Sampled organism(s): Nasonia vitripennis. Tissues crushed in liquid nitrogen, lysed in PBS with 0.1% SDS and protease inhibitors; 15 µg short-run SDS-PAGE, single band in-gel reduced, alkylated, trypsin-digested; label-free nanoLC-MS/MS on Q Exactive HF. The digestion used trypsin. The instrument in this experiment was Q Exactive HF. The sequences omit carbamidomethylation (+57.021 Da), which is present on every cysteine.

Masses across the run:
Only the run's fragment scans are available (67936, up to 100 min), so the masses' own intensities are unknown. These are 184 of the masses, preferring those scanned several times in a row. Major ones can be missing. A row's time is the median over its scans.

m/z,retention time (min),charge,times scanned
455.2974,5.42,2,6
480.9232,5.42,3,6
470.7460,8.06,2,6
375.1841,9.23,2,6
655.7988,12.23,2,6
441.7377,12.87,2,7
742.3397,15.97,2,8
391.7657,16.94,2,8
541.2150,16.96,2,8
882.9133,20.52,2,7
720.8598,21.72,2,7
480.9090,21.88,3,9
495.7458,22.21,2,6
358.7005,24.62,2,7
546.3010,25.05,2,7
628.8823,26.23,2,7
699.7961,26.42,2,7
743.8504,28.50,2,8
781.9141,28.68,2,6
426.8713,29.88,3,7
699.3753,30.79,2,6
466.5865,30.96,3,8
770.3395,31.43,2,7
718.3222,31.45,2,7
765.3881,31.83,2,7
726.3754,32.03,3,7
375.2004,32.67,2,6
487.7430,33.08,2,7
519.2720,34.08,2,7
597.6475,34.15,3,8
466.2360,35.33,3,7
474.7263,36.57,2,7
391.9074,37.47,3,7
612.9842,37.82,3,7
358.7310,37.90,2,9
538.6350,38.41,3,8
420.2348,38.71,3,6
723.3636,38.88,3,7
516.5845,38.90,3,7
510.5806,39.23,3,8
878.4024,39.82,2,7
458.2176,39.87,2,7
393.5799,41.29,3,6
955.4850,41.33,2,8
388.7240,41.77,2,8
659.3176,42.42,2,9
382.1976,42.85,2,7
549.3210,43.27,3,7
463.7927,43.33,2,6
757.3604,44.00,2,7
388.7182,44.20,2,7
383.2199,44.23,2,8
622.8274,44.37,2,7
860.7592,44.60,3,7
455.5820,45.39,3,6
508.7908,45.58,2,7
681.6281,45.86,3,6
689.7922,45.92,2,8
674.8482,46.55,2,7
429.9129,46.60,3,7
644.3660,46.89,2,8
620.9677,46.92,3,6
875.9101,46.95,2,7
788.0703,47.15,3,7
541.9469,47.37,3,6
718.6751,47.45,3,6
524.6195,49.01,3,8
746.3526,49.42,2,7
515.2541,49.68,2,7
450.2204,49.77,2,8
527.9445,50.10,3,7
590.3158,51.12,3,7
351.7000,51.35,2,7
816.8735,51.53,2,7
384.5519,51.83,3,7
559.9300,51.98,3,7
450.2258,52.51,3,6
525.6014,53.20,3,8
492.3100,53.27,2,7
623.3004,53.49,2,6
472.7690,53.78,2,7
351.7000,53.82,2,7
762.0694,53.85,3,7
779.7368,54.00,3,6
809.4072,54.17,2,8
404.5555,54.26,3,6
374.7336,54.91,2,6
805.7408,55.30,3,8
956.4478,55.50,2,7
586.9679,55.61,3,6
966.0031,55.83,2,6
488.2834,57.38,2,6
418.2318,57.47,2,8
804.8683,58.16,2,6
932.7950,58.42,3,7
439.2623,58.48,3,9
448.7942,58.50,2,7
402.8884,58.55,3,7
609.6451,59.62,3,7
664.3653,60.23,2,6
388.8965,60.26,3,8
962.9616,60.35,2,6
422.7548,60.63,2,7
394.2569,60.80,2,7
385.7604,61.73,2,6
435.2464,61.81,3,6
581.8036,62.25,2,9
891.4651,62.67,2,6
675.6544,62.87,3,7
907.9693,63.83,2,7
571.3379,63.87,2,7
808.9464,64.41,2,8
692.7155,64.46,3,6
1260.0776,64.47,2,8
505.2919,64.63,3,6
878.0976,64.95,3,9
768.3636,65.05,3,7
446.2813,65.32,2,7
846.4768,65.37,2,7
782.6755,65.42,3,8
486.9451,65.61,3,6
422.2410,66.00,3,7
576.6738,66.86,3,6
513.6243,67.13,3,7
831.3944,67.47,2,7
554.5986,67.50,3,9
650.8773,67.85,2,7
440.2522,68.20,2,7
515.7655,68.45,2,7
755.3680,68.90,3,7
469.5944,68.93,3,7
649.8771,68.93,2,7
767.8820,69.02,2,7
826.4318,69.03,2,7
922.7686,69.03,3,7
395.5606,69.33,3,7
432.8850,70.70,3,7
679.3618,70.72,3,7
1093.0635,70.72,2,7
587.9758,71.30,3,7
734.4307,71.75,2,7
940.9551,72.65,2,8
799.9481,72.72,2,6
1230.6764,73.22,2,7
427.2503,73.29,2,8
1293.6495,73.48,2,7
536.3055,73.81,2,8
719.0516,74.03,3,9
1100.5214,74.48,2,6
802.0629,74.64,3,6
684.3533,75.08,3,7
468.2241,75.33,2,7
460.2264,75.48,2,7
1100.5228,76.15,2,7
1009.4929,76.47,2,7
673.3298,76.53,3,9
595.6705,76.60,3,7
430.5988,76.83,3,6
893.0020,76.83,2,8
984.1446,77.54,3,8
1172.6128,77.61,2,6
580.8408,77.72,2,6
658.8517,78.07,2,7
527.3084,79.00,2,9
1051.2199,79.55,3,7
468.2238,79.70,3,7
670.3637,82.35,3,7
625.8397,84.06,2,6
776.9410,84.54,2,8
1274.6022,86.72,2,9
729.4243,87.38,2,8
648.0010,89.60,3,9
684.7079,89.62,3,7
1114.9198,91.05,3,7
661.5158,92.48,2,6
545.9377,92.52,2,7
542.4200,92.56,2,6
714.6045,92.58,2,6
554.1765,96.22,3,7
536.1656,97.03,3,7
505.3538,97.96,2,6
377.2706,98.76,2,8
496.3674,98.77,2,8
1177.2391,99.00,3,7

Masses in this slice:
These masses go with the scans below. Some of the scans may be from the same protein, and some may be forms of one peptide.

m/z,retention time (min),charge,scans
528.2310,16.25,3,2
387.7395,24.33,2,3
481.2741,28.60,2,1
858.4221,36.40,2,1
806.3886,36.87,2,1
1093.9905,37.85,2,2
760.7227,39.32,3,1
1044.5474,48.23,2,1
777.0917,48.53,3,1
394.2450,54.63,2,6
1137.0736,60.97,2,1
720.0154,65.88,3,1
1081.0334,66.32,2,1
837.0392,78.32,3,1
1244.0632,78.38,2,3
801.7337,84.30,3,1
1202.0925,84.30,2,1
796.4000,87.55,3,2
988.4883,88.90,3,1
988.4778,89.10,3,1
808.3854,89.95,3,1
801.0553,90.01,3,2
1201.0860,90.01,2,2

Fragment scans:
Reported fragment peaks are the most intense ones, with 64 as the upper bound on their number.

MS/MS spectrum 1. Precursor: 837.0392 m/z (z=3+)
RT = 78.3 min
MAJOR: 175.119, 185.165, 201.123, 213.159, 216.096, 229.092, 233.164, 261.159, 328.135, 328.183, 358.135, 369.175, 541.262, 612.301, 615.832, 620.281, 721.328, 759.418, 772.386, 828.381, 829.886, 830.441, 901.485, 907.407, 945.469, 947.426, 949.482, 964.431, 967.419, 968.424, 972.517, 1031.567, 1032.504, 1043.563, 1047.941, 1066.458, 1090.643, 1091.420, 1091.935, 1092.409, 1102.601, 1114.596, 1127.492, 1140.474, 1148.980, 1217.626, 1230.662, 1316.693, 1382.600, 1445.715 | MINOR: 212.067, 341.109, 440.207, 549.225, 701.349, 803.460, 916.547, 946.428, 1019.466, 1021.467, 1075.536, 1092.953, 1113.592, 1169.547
Fragment annotation: -
Suggested sequence: unassigned

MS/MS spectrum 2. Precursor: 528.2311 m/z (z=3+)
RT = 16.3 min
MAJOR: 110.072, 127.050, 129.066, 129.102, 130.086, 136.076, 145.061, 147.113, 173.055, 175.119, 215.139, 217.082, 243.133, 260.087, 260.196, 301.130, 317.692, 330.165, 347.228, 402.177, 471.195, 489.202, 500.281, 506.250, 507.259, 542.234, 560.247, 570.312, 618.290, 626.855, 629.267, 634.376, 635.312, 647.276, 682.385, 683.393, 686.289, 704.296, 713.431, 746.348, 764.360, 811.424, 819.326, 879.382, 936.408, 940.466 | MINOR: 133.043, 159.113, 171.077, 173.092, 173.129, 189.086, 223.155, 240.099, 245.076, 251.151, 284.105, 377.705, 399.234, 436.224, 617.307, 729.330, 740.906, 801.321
Fragment annotation: 147.113 (y1 +K); 260.196 (y2 +L); 347.228 (y3 +S); 507.259 (y4 +C); 635.312 (y5 +Q); 764.360 (y6 +E); 879.382 (y7 +D); 936.408 (y8 +G); 301.130 (b2 +YH); 402.177 (b3 +T); 560.247 (b5 +SA); 647.276 (b6 +S); 704.296 (b7 +G); 819.326 (b8 +D); 129.102 (y1-H2O); 130.086 (y1-NH3); 617.307 (y5-H2O); 618.290 (y5-NH3); 746.348 (y6-H2O); 471.195 (b4-H2O); 542.234 (b5-H2O); 629.267 (b6-H2O); 686.289 (b7-H2O); 801.321 (b8-H2O); 127.050 (int(SG-H2O)); 145.061 (int(SG)); 171.077 (int(TS-H2O)); 173.055 (int(GD)); 189.086 (int(TS)); 217.082 (int(DE-CO)); 245.076 (int(DE)); 260.087 (int(SGD)); 110.072 (imm. H); 133.043 (imm. C(cam)); 136.076 (imm. Y)
Suggested sequence: YHTSASGDEQCSLK
Probability: 99%
Protein: Heat shock protein 83 (A0A7M7J988)

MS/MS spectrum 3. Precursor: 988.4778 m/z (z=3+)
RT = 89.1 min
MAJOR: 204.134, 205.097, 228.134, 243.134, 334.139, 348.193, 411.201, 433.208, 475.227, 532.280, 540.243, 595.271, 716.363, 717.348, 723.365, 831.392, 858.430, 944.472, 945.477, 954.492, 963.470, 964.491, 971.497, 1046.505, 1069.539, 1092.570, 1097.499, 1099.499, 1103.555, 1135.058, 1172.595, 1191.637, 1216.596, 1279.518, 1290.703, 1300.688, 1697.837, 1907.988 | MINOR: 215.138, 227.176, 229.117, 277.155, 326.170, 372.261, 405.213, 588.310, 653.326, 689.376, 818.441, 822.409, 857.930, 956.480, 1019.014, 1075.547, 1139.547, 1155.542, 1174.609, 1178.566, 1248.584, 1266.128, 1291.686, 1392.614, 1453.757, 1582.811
Fragment annotation: 204.134 (y2 +GK); 595.271 (y5 +EFD); 723.365 (y6 +K); 1092.570 (y9 +QQL); 1191.637 (y10 +V); 1290.703 (y11 +V); 1453.757 (y12 +Y); 1582.811 (y13 +E); 1697.837 (y14 +D); 1907.988 (y16 +PI); 954.492 (y16²⁺); 1019.014 (y17²⁺ +E); 1069.539 (y18²⁺ +T); 1135.058 (y19²⁺ +M); 1216.596 (y20²⁺ +Y); 1266.128 (y21²⁺ +V); 205.097 (b2 +GF); 334.139 (b3 +E); 433.208 (b4 +V); 532.280 (b5 +V); 818.441 (y7-H2O); 1075.547 (y9-NH3); 1174.609 (y10-NH3); 945.477 (y16-H2O²⁺); 1248.584 (b11-H2O); 405.213 (a4); 228.134 (int(VQ)); 229.117 (int(EV)); 326.170 (int(PID)); 717.348 (int(PIDEYV))
Suggested sequence: GFEVVYMTEPIDEYVVQQLKEFDGK
Probability: 90%
Protein: Heat shock protein 83 (A0A7M7J988)

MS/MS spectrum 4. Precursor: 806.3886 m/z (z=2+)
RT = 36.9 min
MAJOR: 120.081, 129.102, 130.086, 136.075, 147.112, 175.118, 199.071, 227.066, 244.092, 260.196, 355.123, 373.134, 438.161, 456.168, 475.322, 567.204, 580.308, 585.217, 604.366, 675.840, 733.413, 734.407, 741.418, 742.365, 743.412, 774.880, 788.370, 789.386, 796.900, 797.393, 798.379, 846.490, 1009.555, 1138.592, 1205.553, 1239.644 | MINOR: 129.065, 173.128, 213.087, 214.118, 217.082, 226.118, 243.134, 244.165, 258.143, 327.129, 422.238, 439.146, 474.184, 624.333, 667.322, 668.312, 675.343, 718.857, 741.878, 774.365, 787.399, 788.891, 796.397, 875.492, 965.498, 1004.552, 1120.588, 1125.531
Fragment annotation: 147.112 (y1 +K); 260.196 (y2 +I); 475.322 (y4 +SK); 604.366 (y5 +E); 733.413 (y6 +E); 846.490 (y7 +L); 1009.555 (y8 +Y); 1138.592 (y9 +E); 1239.644 (y10 +T); 741.878 (y12²⁺ +DQ); 373.134 (b3 +EDQ); 474.184 (b4 +T); 129.102 (y1-H2O); 130.086 (y1-NH3); 1120.588 (y9-H2O); 675.343 (y11-H2O²⁺); 675.840 (y11-NH3²⁺); 227.066 (b2-H2O); 355.123 (b3-H2O); 456.168 (b4-H2O); 585.217 (b5-H2O); 217.082 (a2); 797.393 (p-H2O²⁺); 243.134 (int(LE)); 244.092 (int(DQ)); 136.075 (imm. Y)
Suggested sequence: EDQTEYLEESKIK
Probability: 99%
Protein: Heat shock protein 83 (A0A7M7J988)

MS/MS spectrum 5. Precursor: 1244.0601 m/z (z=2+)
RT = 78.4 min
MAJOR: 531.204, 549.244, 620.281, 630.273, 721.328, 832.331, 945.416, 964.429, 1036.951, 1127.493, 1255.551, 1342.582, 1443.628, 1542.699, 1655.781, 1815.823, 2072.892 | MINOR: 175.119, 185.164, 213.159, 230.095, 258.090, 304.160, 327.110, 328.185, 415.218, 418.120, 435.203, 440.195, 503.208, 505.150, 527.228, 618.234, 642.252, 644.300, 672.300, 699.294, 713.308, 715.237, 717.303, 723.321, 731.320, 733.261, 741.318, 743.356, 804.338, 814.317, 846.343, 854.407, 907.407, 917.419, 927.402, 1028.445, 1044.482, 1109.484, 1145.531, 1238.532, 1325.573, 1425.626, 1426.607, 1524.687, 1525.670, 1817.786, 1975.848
Fragment annotation: 175.119 (y1 +R); 304.160 (y2 +E); 435.203 (y3 +M); 549.244 (y4 +N); 620.281 (y5 +A); 721.328 (y6 +T); 907.407 (y7 +W); 964.429 (y8 +G); 1127.493 (y9 +Y); 1255.551 (y10 +Q); 1342.582 (y11 +S); 1443.628 (y12 +T); 1542.699 (y13 +V); 1655.781 (y14 +I); 1815.823 (y15 +C); 1975.848 (y16 +C); 2072.892 (y17 +P); 1036.951 (y17²⁺); 213.159 (b2 +LV); 328.185 (b3 +D); 415.218 (b4 +S); 672.300 (b6 +PC); 832.331 (b7 +C); 945.416 (b8 +I); 1044.482 (b9 +V); 1145.531 (b10 +T); 1109.484 (y9-H2O); 1238.532 (y10-NH3); 1425.626 (y12-H2O); 1426.607 (y12-NH3); 713.308 (y12-H2O²⁺); 1524.687 (y13-H2O); 1525.670 (y13-NH3); 1028.445 (y17-NH3²⁺); 814.317 (b7-H2O); 927.402 (b8-H2O); 185.164 (a2); 804.338 (a7); 917.419 (a8); 230.095 (int(PC-CO)); 258.090 (int(PC)); 418.120 (int(PCC)); 505.150 (int(SPCC)); 531.204 (int(PCCI)); 630.273 (int(PCCIV)); 731.320 (int(PCCIVT))
Suggested sequence: LVDSPCCIVTSQYGWTANMER
Probability: 99%
Protein: Heat shock protein 83 (A0A7M7J988)

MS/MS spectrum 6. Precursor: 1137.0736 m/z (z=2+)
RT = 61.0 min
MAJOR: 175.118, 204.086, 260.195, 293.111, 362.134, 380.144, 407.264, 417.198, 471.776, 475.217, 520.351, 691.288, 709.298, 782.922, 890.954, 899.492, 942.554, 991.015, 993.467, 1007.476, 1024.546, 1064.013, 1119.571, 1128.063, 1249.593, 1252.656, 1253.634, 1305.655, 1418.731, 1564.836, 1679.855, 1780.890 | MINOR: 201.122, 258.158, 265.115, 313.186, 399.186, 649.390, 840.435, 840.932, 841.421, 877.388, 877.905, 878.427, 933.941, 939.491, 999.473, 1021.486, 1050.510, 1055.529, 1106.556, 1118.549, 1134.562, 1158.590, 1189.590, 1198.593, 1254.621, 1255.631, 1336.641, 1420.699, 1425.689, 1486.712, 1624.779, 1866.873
Fragment annotation: 260.195 (y2 +IK); 407.264 (y3 +F); 520.351 (y4 +L); 649.390 (y5 +E); 1024.546 (y8 +SCK); 1252.656 (y10 +LD); 1564.836 (y13 +PSK); 782.922 (y13²⁺); 1679.855 (y14 +D); 840.435 (y14²⁺); 1780.890 (y15 +T); 890.954 (y15²⁺); 991.015 (y17²⁺ +SL); 1055.529 (y18²⁺ +E); 293.111 (b2 +YE); 380.144 (b3 +S); 709.298 (b6 +LTD); 1021.486 (b9 +PSK); 1134.562 (b10 +L); 1249.593 (b11 +D); 877.388 (b15²⁺); 1866.873 (b16 +L); 933.941 (b16²⁺); 1007.476 (b17²⁺ +F); 1064.013 (b18²⁺ +I); 362.134 (b3-H2O); 475.217 (b4-H2O); 691.288 (b6-H2O); 265.115 (a2); 1128.063 (p-H2O²⁺); 201.122 (int(SL)); 313.186 (int(PSK)); 417.198 (int(SLTD)); 840.932 (y14²⁺+i)
Suggested sequence: YESLTDPSKLDSCKELFIK
Probability: 99%
Protein: Heat shock protein 83 (A0A7M7J988)

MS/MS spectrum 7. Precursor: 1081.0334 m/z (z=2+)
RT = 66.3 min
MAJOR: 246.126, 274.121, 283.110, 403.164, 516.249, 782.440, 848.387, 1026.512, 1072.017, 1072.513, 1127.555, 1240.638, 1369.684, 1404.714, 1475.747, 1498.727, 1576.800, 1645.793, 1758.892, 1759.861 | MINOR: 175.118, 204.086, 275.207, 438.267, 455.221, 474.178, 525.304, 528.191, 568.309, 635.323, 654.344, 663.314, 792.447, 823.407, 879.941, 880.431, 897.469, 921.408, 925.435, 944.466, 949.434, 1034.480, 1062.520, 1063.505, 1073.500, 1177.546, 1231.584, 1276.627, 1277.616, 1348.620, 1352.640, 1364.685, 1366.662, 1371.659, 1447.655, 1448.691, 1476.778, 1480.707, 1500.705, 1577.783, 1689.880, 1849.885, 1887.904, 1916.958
Fragment annotation: 275.207 (y2 +KK); 438.267 (y3 +Y); 1366.662 (y11); 274.121 (b2 +CL); 403.164 (b3 +E); 516.249 (b4 +L); 663.314 (b5 +F); 921.408 (b7 +EE); 1034.480 (b8 +L); 246.126 (a2); 635.323 (a5)
Suggested sequence: CLELFEELAEDKENYKK isolated at M+3
Probability: 99%
Protein: Heat shock protein 83 (A0A7M7J988)

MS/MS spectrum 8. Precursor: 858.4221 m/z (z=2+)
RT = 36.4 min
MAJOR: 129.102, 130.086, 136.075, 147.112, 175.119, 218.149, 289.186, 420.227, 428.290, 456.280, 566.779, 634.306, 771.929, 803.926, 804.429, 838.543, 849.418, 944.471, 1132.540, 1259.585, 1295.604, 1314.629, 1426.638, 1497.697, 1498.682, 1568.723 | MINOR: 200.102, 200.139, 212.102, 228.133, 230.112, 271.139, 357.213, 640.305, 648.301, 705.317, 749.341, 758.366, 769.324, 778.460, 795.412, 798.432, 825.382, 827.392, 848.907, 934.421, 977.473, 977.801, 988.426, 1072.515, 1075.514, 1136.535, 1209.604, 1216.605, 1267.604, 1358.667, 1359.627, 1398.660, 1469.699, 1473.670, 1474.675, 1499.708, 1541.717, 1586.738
Fragment annotation: 147.112 (y1 +K); 218.149 (y2 +A); 289.186 (y3 +A); 420.227 (y4 +M); 640.305 (y6 +GY); 758.366 (y14²⁺); 200.102 (b2 +AQ); 271.139 (b3 +A); 944.471 (b9); 1075.514 (b10 +M); 1132.540 (b11 +G); 566.779 (b11²⁺); 1295.604 (b12 +Y); 648.301 (b12²⁺); 1426.638 (b13 +M); 1497.697 (b14 +A); 749.341 (b14²⁺); 1568.723 (b15 +A); 129.102 (y1-H2O); 130.086 (y1-NH3); 200.139 (y2-H2O); 1498.682 (y14-NH3); 705.317 (b13-NH3²⁺); 1267.604 (a12); 848.907 (p-H2O²⁺); 136.075 (imm. Y)
Suggested sequence: AQALRDTSTMGYMAAK isolated at M+1
Probability: 99%
Protein: Heat shock protein 83 (A0A7M7J988)

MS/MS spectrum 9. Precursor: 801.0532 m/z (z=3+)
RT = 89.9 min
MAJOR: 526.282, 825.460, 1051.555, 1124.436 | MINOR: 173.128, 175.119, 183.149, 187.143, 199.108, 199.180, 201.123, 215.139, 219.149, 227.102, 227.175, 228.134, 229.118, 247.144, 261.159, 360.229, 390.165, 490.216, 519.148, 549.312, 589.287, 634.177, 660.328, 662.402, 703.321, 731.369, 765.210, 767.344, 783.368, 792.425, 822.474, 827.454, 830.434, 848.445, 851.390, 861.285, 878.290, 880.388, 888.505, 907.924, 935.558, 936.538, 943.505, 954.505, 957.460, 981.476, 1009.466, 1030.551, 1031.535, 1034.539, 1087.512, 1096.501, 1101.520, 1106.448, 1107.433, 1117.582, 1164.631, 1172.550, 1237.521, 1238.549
Fragment annotation: 175.119 (y1 +R); 549.312 (y4 +NFI); 662.402 (y5 +L); 825.460 (y6 +Y); 954.505 (y7 +E); 1051.555 (y8 +P); 526.282 (y8²⁺); 1164.631 (y9 +I); 247.144 (b2 +VF); 360.229 (b3 +I); 1124.436 (b9); 1237.521 (b10 +L); 1034.539 (y8-NH3); 219.149 (a2); 199.108 (int(PE-CO)); 199.180 (int(LI-CO)); 201.123 (int(DL-CO)); 227.102 (int(PE)); 227.175 (int(LI)); 228.134 (int(LN)); 229.118 (int(DL)); 261.159 (int(FI)); 390.165 (int(PEY)); 519.148 (int(DNCE))
Suggested sequence: VFIMDNCEDLIPEYLNFIR
Probability: 90%
Protein: Heat shock protein 83 (A0A7M7J988)

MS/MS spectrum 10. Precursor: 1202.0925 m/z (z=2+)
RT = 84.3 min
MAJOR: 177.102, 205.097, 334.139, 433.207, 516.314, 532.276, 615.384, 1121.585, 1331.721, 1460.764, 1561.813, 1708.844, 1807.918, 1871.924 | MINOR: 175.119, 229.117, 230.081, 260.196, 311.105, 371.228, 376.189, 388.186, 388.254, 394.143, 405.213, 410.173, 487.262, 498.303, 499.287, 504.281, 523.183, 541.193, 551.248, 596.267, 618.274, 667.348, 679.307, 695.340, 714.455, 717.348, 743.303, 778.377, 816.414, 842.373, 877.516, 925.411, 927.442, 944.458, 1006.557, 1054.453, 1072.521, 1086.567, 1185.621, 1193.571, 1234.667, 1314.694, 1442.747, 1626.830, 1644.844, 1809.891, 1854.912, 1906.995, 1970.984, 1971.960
Relative to scan 3, this peptide measures about 560.24 Da lighter. The peaks in common include scan 3's b2, b3, b4 and b5.
Fragment annotation: 260.196 (y2 +LK); 388.254 (y3 +Q); 516.314 (y4 +Q); 615.384 (y5 +V); 714.455 (y6 +V); 877.516 (y7 +Y); 1006.557 (y8 +E); 1121.585 (y9 +D); 1234.667 (y10 +I); 1331.721 (y11 +P); 1460.764 (y12 +E); 1561.813 (y13 +T); 1708.844 (y14 +M[Oxidation]); 1871.924 (y15 +Y); 1970.984 (y16 +V); 205.097 (b2 +GF); 334.139 (b3 +E); 433.207 (b4 +V); 532.276 (b5 +V); 695.340 (b6 +Y); 842.373 (b7 +M[Oxidation]); 371.228 (y3-NH3); 498.303 (y4-H2O); 499.287 (y4-NH3); 1314.694 (y11-NH3); 1442.747 (y12-H2O); 1644.844 (y14-CH4SO); 1807.918 (y15-CH4SO); 778.377 (b7-CH4SO); 925.411 (b8-H2O); 1054.453 (b9-H2O); 177.102 (a2); 405.213 (a4); 504.281 (a5); 667.348 (a6); 1193.571 (p-NH3²⁺); 229.117 (int(EV)); 311.105 (int(YM[Oxidation])); 376.189 (int(FEV)); 410.173 (int(VYM[Oxidation])); 541.193 (int(YM[Oxidation]TE)); 618.274 (int(PIDEY)); 717.348 (int(PIDEYV))
Suggested sequence: GFEVVYM[Oxidation]TEPIDEYVVQQLK
Probability: 99%
Protein: Heat shock protein 83 (A0A7M7J988)

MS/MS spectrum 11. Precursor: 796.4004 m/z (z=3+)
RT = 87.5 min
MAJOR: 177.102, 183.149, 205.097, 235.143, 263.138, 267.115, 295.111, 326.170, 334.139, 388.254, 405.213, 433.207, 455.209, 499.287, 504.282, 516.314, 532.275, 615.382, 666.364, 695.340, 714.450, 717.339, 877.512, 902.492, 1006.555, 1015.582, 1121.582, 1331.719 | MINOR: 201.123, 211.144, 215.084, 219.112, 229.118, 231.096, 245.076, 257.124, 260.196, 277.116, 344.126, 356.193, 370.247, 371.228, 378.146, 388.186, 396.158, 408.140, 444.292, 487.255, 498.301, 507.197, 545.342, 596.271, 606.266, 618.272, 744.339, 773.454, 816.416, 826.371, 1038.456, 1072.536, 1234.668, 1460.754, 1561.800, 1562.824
Relative to scan 10, the neutral mass is about 15.99 Da lighter. Recurring here: scan 10's y6, y7, y8, y9, y10, y11, y12 and y13. Shifted by that mass: scan 10's b7 to 826.371.
Fragment annotation: 260.196 (y2 +LK); 388.254 (y3 +Q); 516.314 (y4 +Q); 615.382 (y5 +V); 714.450 (y6 +V); 877.512 (y7 +Y); 1006.555 (y8 +E); 1121.582 (y9 +D); 1234.668 (y10 +I); 1331.719 (y11 +P); 666.364 (y11²⁺); 1460.754 (y12 +E); 1561.800 (y13 +T); 205.097 (b2 +GF); 334.139 (b3 +E); 433.207 (b4 +V); 532.275 (b5 +V); 695.340 (b6 +Y); 826.371 (b7 +M); 370.247 (y3-H2O); 371.228 (y3-NH3); 498.301 (y4-H2O); 499.287 (y4-NH3); 1038.456 (b9-H2O); 177.102 (a2); 405.213 (a4); 504.282 (a5); 183.149 (int(PI-CO)); 201.123 (int(EV-CO)); 211.144 (int(PI)); 229.118 (int(EV)); 231.096 (int(TE)); 235.143 (int(VY-CO)); 245.076 (int(DE)); 257.124 (int(QQ)); 263.138 (int(VY)); 267.115 (int(YM-CO)); 277.116 (int(FE)); 295.111 (int(YM)); 326.170 (int(PID)); 356.193 (int(VQQ)); 378.146 (int(YMT-H2O)); 396.158 (int(YMT)); 408.140 (int(DEY)); 455.209 (int(EPID)); 618.272 (int(PIDEY)); 717.339 (int(PIDEYV))
Suggested sequence: GFEVVYMTEPIDEYVVQQLK
Probability: 99%
Protein: Heat shock protein 83 (A0A7M7J988)

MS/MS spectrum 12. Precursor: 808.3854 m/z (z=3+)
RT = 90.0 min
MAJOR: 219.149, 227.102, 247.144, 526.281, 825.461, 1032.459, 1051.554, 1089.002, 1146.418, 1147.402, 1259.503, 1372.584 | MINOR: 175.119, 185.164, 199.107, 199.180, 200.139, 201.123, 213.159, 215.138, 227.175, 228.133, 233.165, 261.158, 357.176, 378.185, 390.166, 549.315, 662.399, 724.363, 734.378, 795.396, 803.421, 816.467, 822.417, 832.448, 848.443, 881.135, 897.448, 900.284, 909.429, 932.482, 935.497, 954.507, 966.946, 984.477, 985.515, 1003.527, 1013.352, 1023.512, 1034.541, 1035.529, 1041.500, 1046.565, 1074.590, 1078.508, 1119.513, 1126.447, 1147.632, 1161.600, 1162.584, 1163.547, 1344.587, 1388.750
Compared with scan 9, this peptide measures about 22.00 Da heavier. Recurring here: that scan's b2, y1, y4, y5, y6, y7, y8 and y8²⁺. Shifted by that mass: that scan's b9 to 1146.418, b10 to 1259.503.
Fragment annotation: 175.119 (y1 +R); 549.315 (y4 +NFI); 662.399 (y5 +L); 825.461 (y6 +Y); 954.507 (y7 +E); 1051.554 (y8 +P); 526.281 (y8²⁺); 909.429 (y14²⁺); 966.946 (y15²⁺ +D); 1032.459 (y16²⁺ +M); 1089.002 (y17²⁺ +I); 247.144 (b2 +VF); 1146.418 (b9); 1259.503 (b10 +L); 1372.584 (b11 +I); 219.149 (a2); 1344.587 (a11); 199.107 (int(PE-CO)); 199.180 (int(LI-CO)); 200.139 (int(LN-CO)); 227.102 (int(PE)); 227.175 (int(LI)); 228.133 (int(LN)); 233.165 (int(FI-CO)); 261.158 (int(FI)); 390.166 (int(PEY))
Suggested sequence: VFIMDNCEDLIPEYLNFIR plus a sodium ion in place of a proton (+21.982 Da), site not determined
Probability: 90%
Protein: Heat shock protein 83 (A0A7M7J988)

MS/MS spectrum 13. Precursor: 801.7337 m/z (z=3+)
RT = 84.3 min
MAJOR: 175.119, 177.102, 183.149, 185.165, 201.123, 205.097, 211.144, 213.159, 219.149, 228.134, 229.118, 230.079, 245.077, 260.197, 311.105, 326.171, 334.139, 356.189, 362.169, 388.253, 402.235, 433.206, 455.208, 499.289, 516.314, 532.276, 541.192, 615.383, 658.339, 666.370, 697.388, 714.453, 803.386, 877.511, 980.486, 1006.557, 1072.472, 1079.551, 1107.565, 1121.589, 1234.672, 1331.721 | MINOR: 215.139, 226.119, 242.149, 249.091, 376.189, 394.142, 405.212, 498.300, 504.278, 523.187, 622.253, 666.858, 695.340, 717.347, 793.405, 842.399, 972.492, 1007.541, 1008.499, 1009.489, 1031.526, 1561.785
The same neutral mass as scan 10, at another charge and at about the same time. Recurring here: that scan's y4, y5, y6, y7, y8, y9, y10 and y11.
Fragment annotation: 260.197 (y2 +LK); 388.253 (y3 +Q); 516.314 (y4 +Q); 615.383 (y5 +V); 714.453 (y6 +V); 877.511 (y7 +Y); 1006.557 (y8 +E); 1121.589 (y9 +D); 1234.672 (y10 +I); 1331.721 (y11 +P); 666.370 (y11²⁺); 205.097 (b2 +GF); 334.139 (b3 +E); 433.206 (b4 +V); 532.276 (b5 +V); 695.340 (b6 +Y); 1072.472 (b9 +M[Oxidation]TE); 498.300 (y4-H2O); 499.289 (y4-NH3); 177.102 (a2); 405.212 (a4); 504.278 (a5); 183.149 (int(PI-CO)); 201.123 (int(EV-CO)); 211.144 (int(PI)); 228.134 (int(VQ)); 229.118 (int(EV)); 242.149 (int(QL)); 245.077 (int(DE)); 249.091 (int(M[Oxidation]T)); 311.105 (int(YM[Oxidation])); 326.171 (int(PID)); 376.189 (int(FEV)); 717.347 (int(PIDEYV))
Suggested sequence: GFEVVYM[Oxidation]TEPIDEYVVQQLK
Probability: 99%
Protein: Heat shock protein 83 (A0A7M7J988)

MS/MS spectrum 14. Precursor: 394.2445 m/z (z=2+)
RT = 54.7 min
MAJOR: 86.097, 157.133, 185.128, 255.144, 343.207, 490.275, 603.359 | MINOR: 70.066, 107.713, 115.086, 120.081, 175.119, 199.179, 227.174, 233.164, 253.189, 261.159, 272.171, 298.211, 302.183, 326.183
Fragment annotation: 175.119 (y1 +R); 272.171 (y2 +P); 343.207 (y3 +A); 490.275 (y4 +F); 603.359 (y5 +L); 302.183 (y5²⁺); 185.128 (b2 +AL); 298.211 (b3 +L); 255.144 (y2-NH3); 326.183 (y3-NH3); 157.133 (a2); 199.179 (int(LL-CO)); 227.174 (int(LL)); 233.164 (int(LF-CO)); 261.159 (int(LF)); 70.066 (imm. P); 86.097 (imm. L/I); 120.081 (imm. F)
Suggested sequence: ALLFAPR
Probability: 99%
Protein: Heat shock protein 83 (A0A7M7J988)

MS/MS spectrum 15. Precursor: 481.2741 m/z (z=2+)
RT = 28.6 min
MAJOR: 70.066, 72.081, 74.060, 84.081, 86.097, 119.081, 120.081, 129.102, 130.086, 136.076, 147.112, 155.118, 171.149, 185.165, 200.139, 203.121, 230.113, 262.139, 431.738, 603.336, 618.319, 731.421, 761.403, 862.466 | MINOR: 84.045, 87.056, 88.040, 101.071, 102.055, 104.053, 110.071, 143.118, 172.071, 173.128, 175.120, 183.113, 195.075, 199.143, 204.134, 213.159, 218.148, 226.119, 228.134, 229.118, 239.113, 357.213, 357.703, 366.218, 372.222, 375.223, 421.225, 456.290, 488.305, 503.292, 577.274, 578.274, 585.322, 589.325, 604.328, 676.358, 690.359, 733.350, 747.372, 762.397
Fragment annotation: 147.112 (y1 +K); 262.139 (y2 +D); 375.223 (y3 +L); 488.305 (y4 +I); 603.336 (y5 +D); 731.421 (y6 +K); 366.218 (y6²⁺); 862.466 (y7 +M); 431.738 (y7²⁺); 129.102 (y1-H2O); 130.086 (y1-NH3); 357.213 (y3-H2O); 585.322 (y5-H2O); 357.703 (y6-NH3²⁺); 203.121 (a2); 229.118 (int(DI)); 72.081 (imm. V); 84.081 (imm. K-NH3); 86.097 (imm. L/I); 88.040 (imm. D); 104.053 (imm. M)
Suggested sequence: VMKDILDK
Probability: 99%
Protein: Heat shock protein 83 (A0A7M7J988)

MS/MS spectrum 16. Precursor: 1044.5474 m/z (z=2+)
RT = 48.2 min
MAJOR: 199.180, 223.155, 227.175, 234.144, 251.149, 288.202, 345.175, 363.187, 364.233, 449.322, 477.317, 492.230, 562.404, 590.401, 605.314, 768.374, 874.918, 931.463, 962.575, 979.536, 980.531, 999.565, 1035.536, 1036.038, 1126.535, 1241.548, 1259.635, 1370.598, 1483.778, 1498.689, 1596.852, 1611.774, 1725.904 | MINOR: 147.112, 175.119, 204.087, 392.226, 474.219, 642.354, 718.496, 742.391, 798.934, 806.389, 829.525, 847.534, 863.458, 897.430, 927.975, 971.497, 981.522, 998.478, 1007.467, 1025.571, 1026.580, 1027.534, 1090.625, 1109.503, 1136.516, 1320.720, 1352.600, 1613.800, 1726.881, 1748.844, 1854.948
Fragment annotation: 147.112 (y1 +K); 234.144 (y2 +S); 363.187 (y3 +E); 492.230 (y4 +E); 605.314 (y5 +L); 768.374 (y6 +Y); 998.478 (y8 +TE); 1126.535 (y9 +Q); 1241.548 (y10 +D); 1370.598 (y11 +E); 1498.689 (y12 +K); 1611.774 (y13 +I); 806.389 (y13²⁺); 1748.844 (y14 +H); 874.918 (y14²⁺); 931.463 (y15²⁺ +L); 227.175 (b2 +II); 477.317 (b4 +LH); 590.401 (b5 +I); 718.496 (b6 +K); 847.534 (b7 +E); 962.575 (b8 +D); 1090.625 (b9 +Q); 1320.720 (b11 +TE); 1483.778 (b12 +Y); 742.391 (b12²⁺); 1596.852 (b13 +L); 798.934 (b13²⁺); 1725.904 (b14 +E); 863.458 (b14²⁺); 1854.948 (b15 +E); 927.975 (b15²⁺); 971.497 (b16²⁺ +S); 345.175 (y3-H2O); 474.219 (y4-H2O); 1109.503 (y9-NH3); 829.525 (b7-H2O); 199.180 (a2); 449.322 (a4); 562.404 (a5); 1035.536 (p-H2O²⁺); 1036.038 (p-NH3²⁺); 223.155 (int(LH-CO)); 251.149 (int(LH)); 364.233 (int(ILH))
Suggested sequence: IILHIKEDQTEYLEESK
Probability: 99%
Protein: Heat shock protein 83 (A0A7M7J988)

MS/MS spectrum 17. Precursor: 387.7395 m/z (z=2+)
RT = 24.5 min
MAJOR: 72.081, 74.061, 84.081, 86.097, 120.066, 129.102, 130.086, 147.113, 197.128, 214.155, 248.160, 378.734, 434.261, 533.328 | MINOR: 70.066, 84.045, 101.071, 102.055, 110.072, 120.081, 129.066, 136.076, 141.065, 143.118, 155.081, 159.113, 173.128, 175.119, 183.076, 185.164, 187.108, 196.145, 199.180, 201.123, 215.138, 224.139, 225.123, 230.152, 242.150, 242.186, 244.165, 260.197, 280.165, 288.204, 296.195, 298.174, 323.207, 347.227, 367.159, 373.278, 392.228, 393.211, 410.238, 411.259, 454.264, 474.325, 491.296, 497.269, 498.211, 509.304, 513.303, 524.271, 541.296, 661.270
Fragment annotation: 147.113 (y1 +K); 248.160 (y2 +T); 347.227 (y3 +V); 434.261 (y4 +S); 533.328 (y5 +V); 242.150 (b2 +QL); 129.102 (y1-H2O); 130.086 (y1-NH3); 230.152 (y2-H2O); 224.139 (b2-H2O); 225.123 (b2-NH3); 323.207 (b3-H2O); 410.238 (b4-H2O); 509.304 (b5-H2O); 101.071 (a1); 214.155 (a2); 378.734 (p-H2O²⁺); 159.113 (int(VS-CO)); 173.128 (int(VT-CO)); 187.108 (int(VS)); 201.123 (int(VT)); 72.081 (imm. V); 74.061 (imm. T); 84.045 (imm. Q-NH3); 84.081 (imm. K-NH3); 86.097 (imm. L/I)
Suggested sequence: QLVSVTK
Probability: 99%
Protein: Heat shock protein 83 (A0A7M7J988)

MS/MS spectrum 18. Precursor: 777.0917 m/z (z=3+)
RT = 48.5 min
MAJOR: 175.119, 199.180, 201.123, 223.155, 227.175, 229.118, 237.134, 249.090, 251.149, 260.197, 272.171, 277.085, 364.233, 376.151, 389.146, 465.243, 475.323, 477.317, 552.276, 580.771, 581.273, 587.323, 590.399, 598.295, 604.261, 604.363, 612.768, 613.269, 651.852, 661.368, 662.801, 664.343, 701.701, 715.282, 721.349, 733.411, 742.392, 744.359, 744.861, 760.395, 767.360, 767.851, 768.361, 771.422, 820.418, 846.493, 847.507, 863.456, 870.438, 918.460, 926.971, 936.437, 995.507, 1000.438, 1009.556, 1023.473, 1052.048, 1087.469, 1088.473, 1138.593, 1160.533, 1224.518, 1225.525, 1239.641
Against scan 16, the neutral mass is about 241.17 Da heavier. Recurring here: scan 16's b2, b4, b5, b12²⁺ and b14²⁺. Shifted by that mass: scan 16's y2 to 475.323 (y4 here), y3 to 604.363 (y5 here), y4 to 733.411 (y6 here), y5 to 846.493 (y7 here), y6 to 1009.556 (y8 here).
Fragment annotation: 260.197 (y2 +IK); 475.323 (y4 +SK); 604.363 (y5 +E); 733.411 (y6 +E); 846.493 (y7 +L); 1009.556 (y8 +Y); 1138.593 (y9 +E); 1239.641 (y10 +T); 870.438 (y14²⁺); 926.971 (y15²⁺ +I); 995.507 (y16²⁺ +H); 1052.048 (y17²⁺ +L); 701.701 (y17³⁺); 227.175 (b2 +II); 477.317 (b4 +LH); 590.399 (b5 +I); 742.392 (b12²⁺); 863.456 (b14²⁺ +LE); 918.460 (y15-NH3²⁺); 651.852 (b11-H2O²⁺); 199.180 (a2); 771.422 (p-NH3³⁺); 364.233 (int(ILH))
Suggested sequence: IILHIKEDQTEYLEESKIK
Probability: 99%
Protein: Heat shock protein 83 (A0A7M7J988)
Probable second peptide in the scan: DIVHSGLDYTM[Oxidation]ER, charge 2, m/z 776.36; its peaks: 175.119 (y1); 229.118 (b2); 465.243 (b4); 552.276 (b5); 1000.438 (y8); 1087.469 (y9)

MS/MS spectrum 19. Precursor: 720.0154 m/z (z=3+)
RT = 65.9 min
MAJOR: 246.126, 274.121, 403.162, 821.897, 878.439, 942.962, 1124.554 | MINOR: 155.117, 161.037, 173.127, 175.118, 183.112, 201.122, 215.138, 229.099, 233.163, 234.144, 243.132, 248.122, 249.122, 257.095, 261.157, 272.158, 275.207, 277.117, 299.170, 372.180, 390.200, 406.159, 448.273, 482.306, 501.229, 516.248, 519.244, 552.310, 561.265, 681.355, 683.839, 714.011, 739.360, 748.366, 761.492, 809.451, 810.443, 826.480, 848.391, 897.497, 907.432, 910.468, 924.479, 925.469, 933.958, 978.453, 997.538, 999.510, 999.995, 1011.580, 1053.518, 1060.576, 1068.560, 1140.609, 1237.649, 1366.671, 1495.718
Fragment annotation: 275.207 (y2 +KK); 552.310 (y4 +NY); 681.355 (y5 +E); 809.451 (y6 +K); 924.479 (y7 +D); 1053.518 (y8 +E); 1124.554 (y9 +A); 1237.649 (y10 +L); 1366.671 (y11 +E); 683.839 (y11²⁺); 1495.718 (y12 +E); 748.366 (y12²⁺); 821.897 (y13²⁺ +F); 878.439 (y14²⁺ +L); 942.962 (y15²⁺ +E); 999.510 (y16²⁺ +L); 274.121 (b2 +CL); 403.162 (b3 +E); 516.248 (b4 +L); 933.958 (y15-H2O²⁺); 246.126 (a2); 714.011 (p-H2O³⁺); 215.138 (int(LE-CO)); 233.163 (int(LF-CO)); 243.132 (int(LE)); 249.122 (int(FE-CO)); 261.157 (int(LF)); 277.117 (int(FE)); 390.200 (int(ELF)); 406.159 (int(FEE)); 519.244 (int(ELFE))
Suggested sequence: CLELFEELAEDKENYKK
Probability: 99%
Protein: Heat shock protein 83 (A0A7M7J988)

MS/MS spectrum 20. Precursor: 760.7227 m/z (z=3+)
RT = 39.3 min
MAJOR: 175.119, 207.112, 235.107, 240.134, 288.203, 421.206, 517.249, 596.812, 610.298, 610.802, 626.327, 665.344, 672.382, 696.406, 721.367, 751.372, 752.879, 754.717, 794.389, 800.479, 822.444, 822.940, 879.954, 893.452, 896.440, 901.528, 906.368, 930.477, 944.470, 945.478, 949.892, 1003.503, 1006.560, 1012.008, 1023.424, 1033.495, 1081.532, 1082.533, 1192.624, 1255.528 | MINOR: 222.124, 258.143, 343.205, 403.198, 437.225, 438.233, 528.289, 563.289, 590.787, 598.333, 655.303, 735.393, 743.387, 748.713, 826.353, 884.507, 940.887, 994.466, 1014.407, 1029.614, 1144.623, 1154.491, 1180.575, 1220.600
Fragment annotation: 175.119 (y1 +R); 672.382 (y5); 800.479 (y6 +K); 901.528 (y7 +T); 1029.614 (y8 +K); 822.444 (y13²⁺); 879.954 (y14²⁺ +D); 930.477 (y15²⁺ +T); 1012.008 (y16²⁺ +Y); 258.143 (b2 +EK); 421.206 (b3 +Y); 884.507 (y7-NH3); 1003.503 (y16-NH3²⁺); 240.134 (b2-H2O); 403.198 (b3-H2O); 754.717 (p-H2O³⁺); 822.940 (y13²⁺+i)
Suggested sequence: EKYTDEEELNKTKPIWTR
Probability: 99%
Protein: Heat shock protein 83 (A0A7M7J988)

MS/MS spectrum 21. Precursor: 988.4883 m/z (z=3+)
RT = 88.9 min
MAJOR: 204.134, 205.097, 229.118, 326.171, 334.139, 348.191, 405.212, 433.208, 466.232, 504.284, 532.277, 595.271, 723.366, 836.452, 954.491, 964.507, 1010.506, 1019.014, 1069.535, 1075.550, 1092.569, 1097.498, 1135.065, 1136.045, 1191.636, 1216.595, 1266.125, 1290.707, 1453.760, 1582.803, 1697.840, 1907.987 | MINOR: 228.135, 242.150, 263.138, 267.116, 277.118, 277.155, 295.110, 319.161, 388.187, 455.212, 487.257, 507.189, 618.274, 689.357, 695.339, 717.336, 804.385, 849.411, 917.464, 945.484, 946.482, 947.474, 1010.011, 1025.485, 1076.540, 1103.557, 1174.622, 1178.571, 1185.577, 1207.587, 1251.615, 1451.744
Same precursor as scan 3 and at about the same time. The peaks in common include that scan's y14, y16, y16²⁺, y17²⁺, y18²⁺, y19²⁺, y20²⁺ and y21²⁺.
Fragment annotation: 204.134 (y2 +GK); 319.161 (y3 +D); 466.232 (y4 +F); 595.271 (y5 +E); 723.366 (y6 +K); 836.452 (y7 +L); 964.507 (y8 +Q); 1092.569 (y9 +Q); 1191.636 (y10 +V); 1290.707 (y11 +V); 1453.760 (y12 +Y); 1582.803 (y13 +E); 1697.840 (y14 +D); 1907.987 (y16 +PI); 954.491 (y16²⁺); 1019.014 (y17²⁺ +E); 1069.535 (y18²⁺ +T); 1135.065 (y19²⁺ +M); 1216.595 (y20²⁺ +Y); 1266.125 (y21²⁺ +V); 205.097 (b2 +GF); 334.139 (b3 +E); 433.208 (b4 +V); 532.277 (b5 +V); 695.339 (b6 +Y); 947.474 (y8-NH3); 1075.550 (y9-NH3); 1174.622 (y10-NH3); 945.484 (y16-H2O²⁺); 1010.011 (y17-H2O²⁺); 1010.506 (y17-NH3²⁺); 1207.587 (y20-H2O²⁺); 405.212 (a4); 504.284 (a5); 228.135 (int(VQ)); 229.118 (int(EV)); 242.150 (int(QL)); 263.138 (int(VY)); 267.116 (int(YM-CO)); 277.118 (int(FE)); 295.110 (int(YM)); 326.171 (int(PID)); 455.212 (int(EPID)); 618.274 (int(PIDEY))
Suggested sequence: GFEVVYMTEPIDEYVVQQLKEFDGK
Probability: 99%
Protein: Heat shock protein 83 (A0A7M7J988)

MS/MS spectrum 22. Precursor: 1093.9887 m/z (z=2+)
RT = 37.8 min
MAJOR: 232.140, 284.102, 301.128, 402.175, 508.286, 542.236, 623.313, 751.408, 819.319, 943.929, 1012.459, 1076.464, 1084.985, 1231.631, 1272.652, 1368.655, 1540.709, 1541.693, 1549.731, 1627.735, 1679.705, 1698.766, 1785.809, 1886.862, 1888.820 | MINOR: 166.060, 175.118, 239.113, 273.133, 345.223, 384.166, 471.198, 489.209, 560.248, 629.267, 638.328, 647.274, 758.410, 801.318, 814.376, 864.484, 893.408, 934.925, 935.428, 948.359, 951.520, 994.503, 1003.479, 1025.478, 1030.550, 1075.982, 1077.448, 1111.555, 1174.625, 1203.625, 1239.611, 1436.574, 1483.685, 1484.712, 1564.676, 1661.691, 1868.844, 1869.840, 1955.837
Relative to scan 2, the neutral mass is about 604.29 Da heavier. The peaks in common include that scan's b2, b3, b5, b6 and b8. Moved by the same mass: that scan's y1 to 751.408 (y6 here), y2 to 864.484 (y7 here), y3 to 951.520 (y8 here), y4 to 1111.555 (y9 here), y5 to 1239.611 (y10 here).
Fragment annotation: 175.118 (y1 +R); 232.140 (y2 +G); 345.223 (y3 +I); 508.286 (y4 +Y); 623.313 (y5 +D); 751.408 (y6 +K); 864.484 (y7 +L); 951.520 (y8 +S); 1111.555 (y9 +C); 1239.611 (y10 +Q); 1368.655 (y11 +E); 1483.685 (y12 +D); 1540.709 (y13 +G); 1627.735 (y14 +S); 814.376 (y14²⁺); 1698.766 (y15 +A); 1785.809 (y16 +S); 893.408 (y16²⁺); 1886.862 (y17 +T); 943.929 (y17²⁺); 1012.459 (y18²⁺ +H); 301.128 (b2 +YH); 402.175 (b3 +T); 489.209 (b4 +S); 560.248 (b5 +A); 647.274 (b6 +S); 819.319 (b8 +GD); 948.359 (b9 +E); 1436.574 (b13); 1564.676 (b14 +K); 1679.705 (b15 +D); 1955.837 (b17 +YI); 1868.844 (y17-H2O); 1869.840 (y17-NH3); 934.925 (y17-H2O²⁺); 935.428 (y17-NH3²⁺); 384.166 (b3-H2O); 471.198 (b4-H2O); 542.236 (b5-H2O); 629.267 (b6-H2O); 801.318 (b8-H2O); 1661.691 (b15-H2O); 273.133 (a2); 1084.985 (p-H2O²⁺); 239.113 (int(HT))
Suggested sequence: YHTSASGDEQCSLKDYIGR
Probability: 99%
Protein: Heat shock protein 83 (A0A7M7J988)

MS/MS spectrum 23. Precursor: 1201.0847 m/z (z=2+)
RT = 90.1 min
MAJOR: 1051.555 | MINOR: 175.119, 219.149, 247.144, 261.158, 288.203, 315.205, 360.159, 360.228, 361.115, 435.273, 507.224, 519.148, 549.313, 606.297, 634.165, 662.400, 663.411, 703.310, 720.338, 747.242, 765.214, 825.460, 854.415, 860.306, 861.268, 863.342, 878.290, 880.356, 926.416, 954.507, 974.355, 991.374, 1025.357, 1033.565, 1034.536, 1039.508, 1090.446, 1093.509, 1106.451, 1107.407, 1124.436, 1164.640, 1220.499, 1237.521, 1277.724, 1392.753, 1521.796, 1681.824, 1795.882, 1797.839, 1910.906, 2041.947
The same neutral mass as scan 9, in a different charge state and at about the same time. The peaks in common include that scan's b10, y1, y4, y5, y6, y7, y8 and y9.
Fragment annotation: 175.119 (y1 +R); 288.203 (y2 +I); 435.273 (y3 +F); 549.313 (y4 +N); 662.400 (y5 +L); 825.460 (y6 +Y); 954.507 (y7 +E); 1051.555 (y8 +P); 1164.640 (y9 +I); 1277.724 (y10 +L); 1392.753 (y11 +D); 1521.796 (y12 +E); 1681.824 (y13 +C); 1795.882 (y14 +N); 1910.906 (y15 +D); 2041.947 (y16 +M); 247.144 (b2 +VF); 360.228 (b3 +I); 606.297 (b5 +MD); 720.338 (b6 +N); 1124.436 (b9 +CED); 1237.521 (b10 +L); 1034.536 (y8-NH3); 703.310 (b6-NH3); 863.342 (b7-NH3); 1107.407 (b9-NH3); 1220.499 (b10-NH3); 219.149 (a2); 261.158 (int(FI)); 360.159 (int(IMD)); 361.115 (int(MDN)); 507.224 (int(FIMD)); 519.148 (int(DNCE))
Suggested sequence: VFIMDNCEDLIPEYLNFIR
Probability: 99%
Protein: Heat shock protein 83 (A0A7M7J988)

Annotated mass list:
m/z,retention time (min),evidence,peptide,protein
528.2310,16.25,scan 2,YHTSASGDEQCSLK,Heat shock protein 83 (A0A7M7J988)
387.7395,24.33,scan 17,QLVSVTK,Heat shock protein 83 (A0A7M7J988)
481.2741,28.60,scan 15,VMKDILDK,Heat shock protein 83 (A0A7M7J988)
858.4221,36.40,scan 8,AQALRDTSTMGYMAAK isolated at M+1,Heat shock protein 83 (A0A7M7J988)
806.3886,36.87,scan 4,EDQTEYLEESKIK,Heat shock protein 83 (A0A7M7J988)
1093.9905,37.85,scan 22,YHTSASGDEQCSLKDYIGR,Heat shock protein 83 (A0A7M7J988)
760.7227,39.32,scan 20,EKYTDEEELNKTKPIWTR,Heat shock protein 83 (A0A7M7J988)
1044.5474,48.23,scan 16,IILHIKEDQTEYLEESK,Heat shock protein 83 (A0A7M7J988)
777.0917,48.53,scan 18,IILHIKEDQTEYLEESKIK,Heat shock protein 83 (A0A7M7J988)
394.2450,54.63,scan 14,ALLFAPR,Heat shock protein 83 (A0A7M7J988)
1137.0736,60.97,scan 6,YESLTDPSKLDSCKELFIK,Heat shock protein 83 (A0A7M7J988)
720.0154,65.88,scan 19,CLELFEELAEDKENYKK,Heat shock protein 83 (A0A7M7J988)
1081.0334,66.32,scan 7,CLELFEELAEDKENYKK isolated at M+3,Heat shock protein 83 (A0A7M7J988)
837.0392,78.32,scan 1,unknown,-
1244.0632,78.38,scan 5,LVDSPCCIVTSQYGWTANMER,Heat shock protein 83 (A0A7M7J988)
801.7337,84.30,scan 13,GFEVVYM[Oxidation]TEPIDEYVVQQLK,Heat shock protein 83 (A0A7M7J988)
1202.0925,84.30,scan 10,GFEVVYM[Oxidation]TEPIDEYVVQQLK,Heat shock protein 83 (A0A7M7J988)
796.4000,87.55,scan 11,GFEVVYMTEPIDEYVVQQLK,Heat shock protein 83 (A0A7M7J988)
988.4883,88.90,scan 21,GFEVVYMTEPIDEYVVQQLKEFDGK,Heat shock protein 83 (A0A7M7J988)
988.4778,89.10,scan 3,GFEVVYMTEPIDEYVVQQLKEFDGK,Heat shock protein 83 (A0A7M7J988)
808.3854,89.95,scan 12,"VFIMDNCEDLIPEYLNFIR, carrying a sodium ion in place of a proton (+21.982 Da) at an undetermined site",Heat shock protein 83 (A0A7M7J988)
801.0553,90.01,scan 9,VFIMDNCEDLIPEYLNFIR,Heat shock protein 83 (A0A7M7J988)
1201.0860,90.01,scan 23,VFIMDNCEDLIPEYLNFIR,Heat shock protein 83 (A0A7M7J988)

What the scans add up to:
- Scans 2, 3, 4, 5, 6, 7, 8, 9, 10, 11, 12, 13, 14, 15, 16, 17, 18, 19, 20, 21, 22 and 23: 16 peptides of Heat shock protein 83 (A0A7M7J988). These scans cover residues 57-75, 182-200, 272-289, 329-335, 358-376, 410-426, 455-473, 505-536, 564-571, 582-602 and 606-621 of its 721 residues.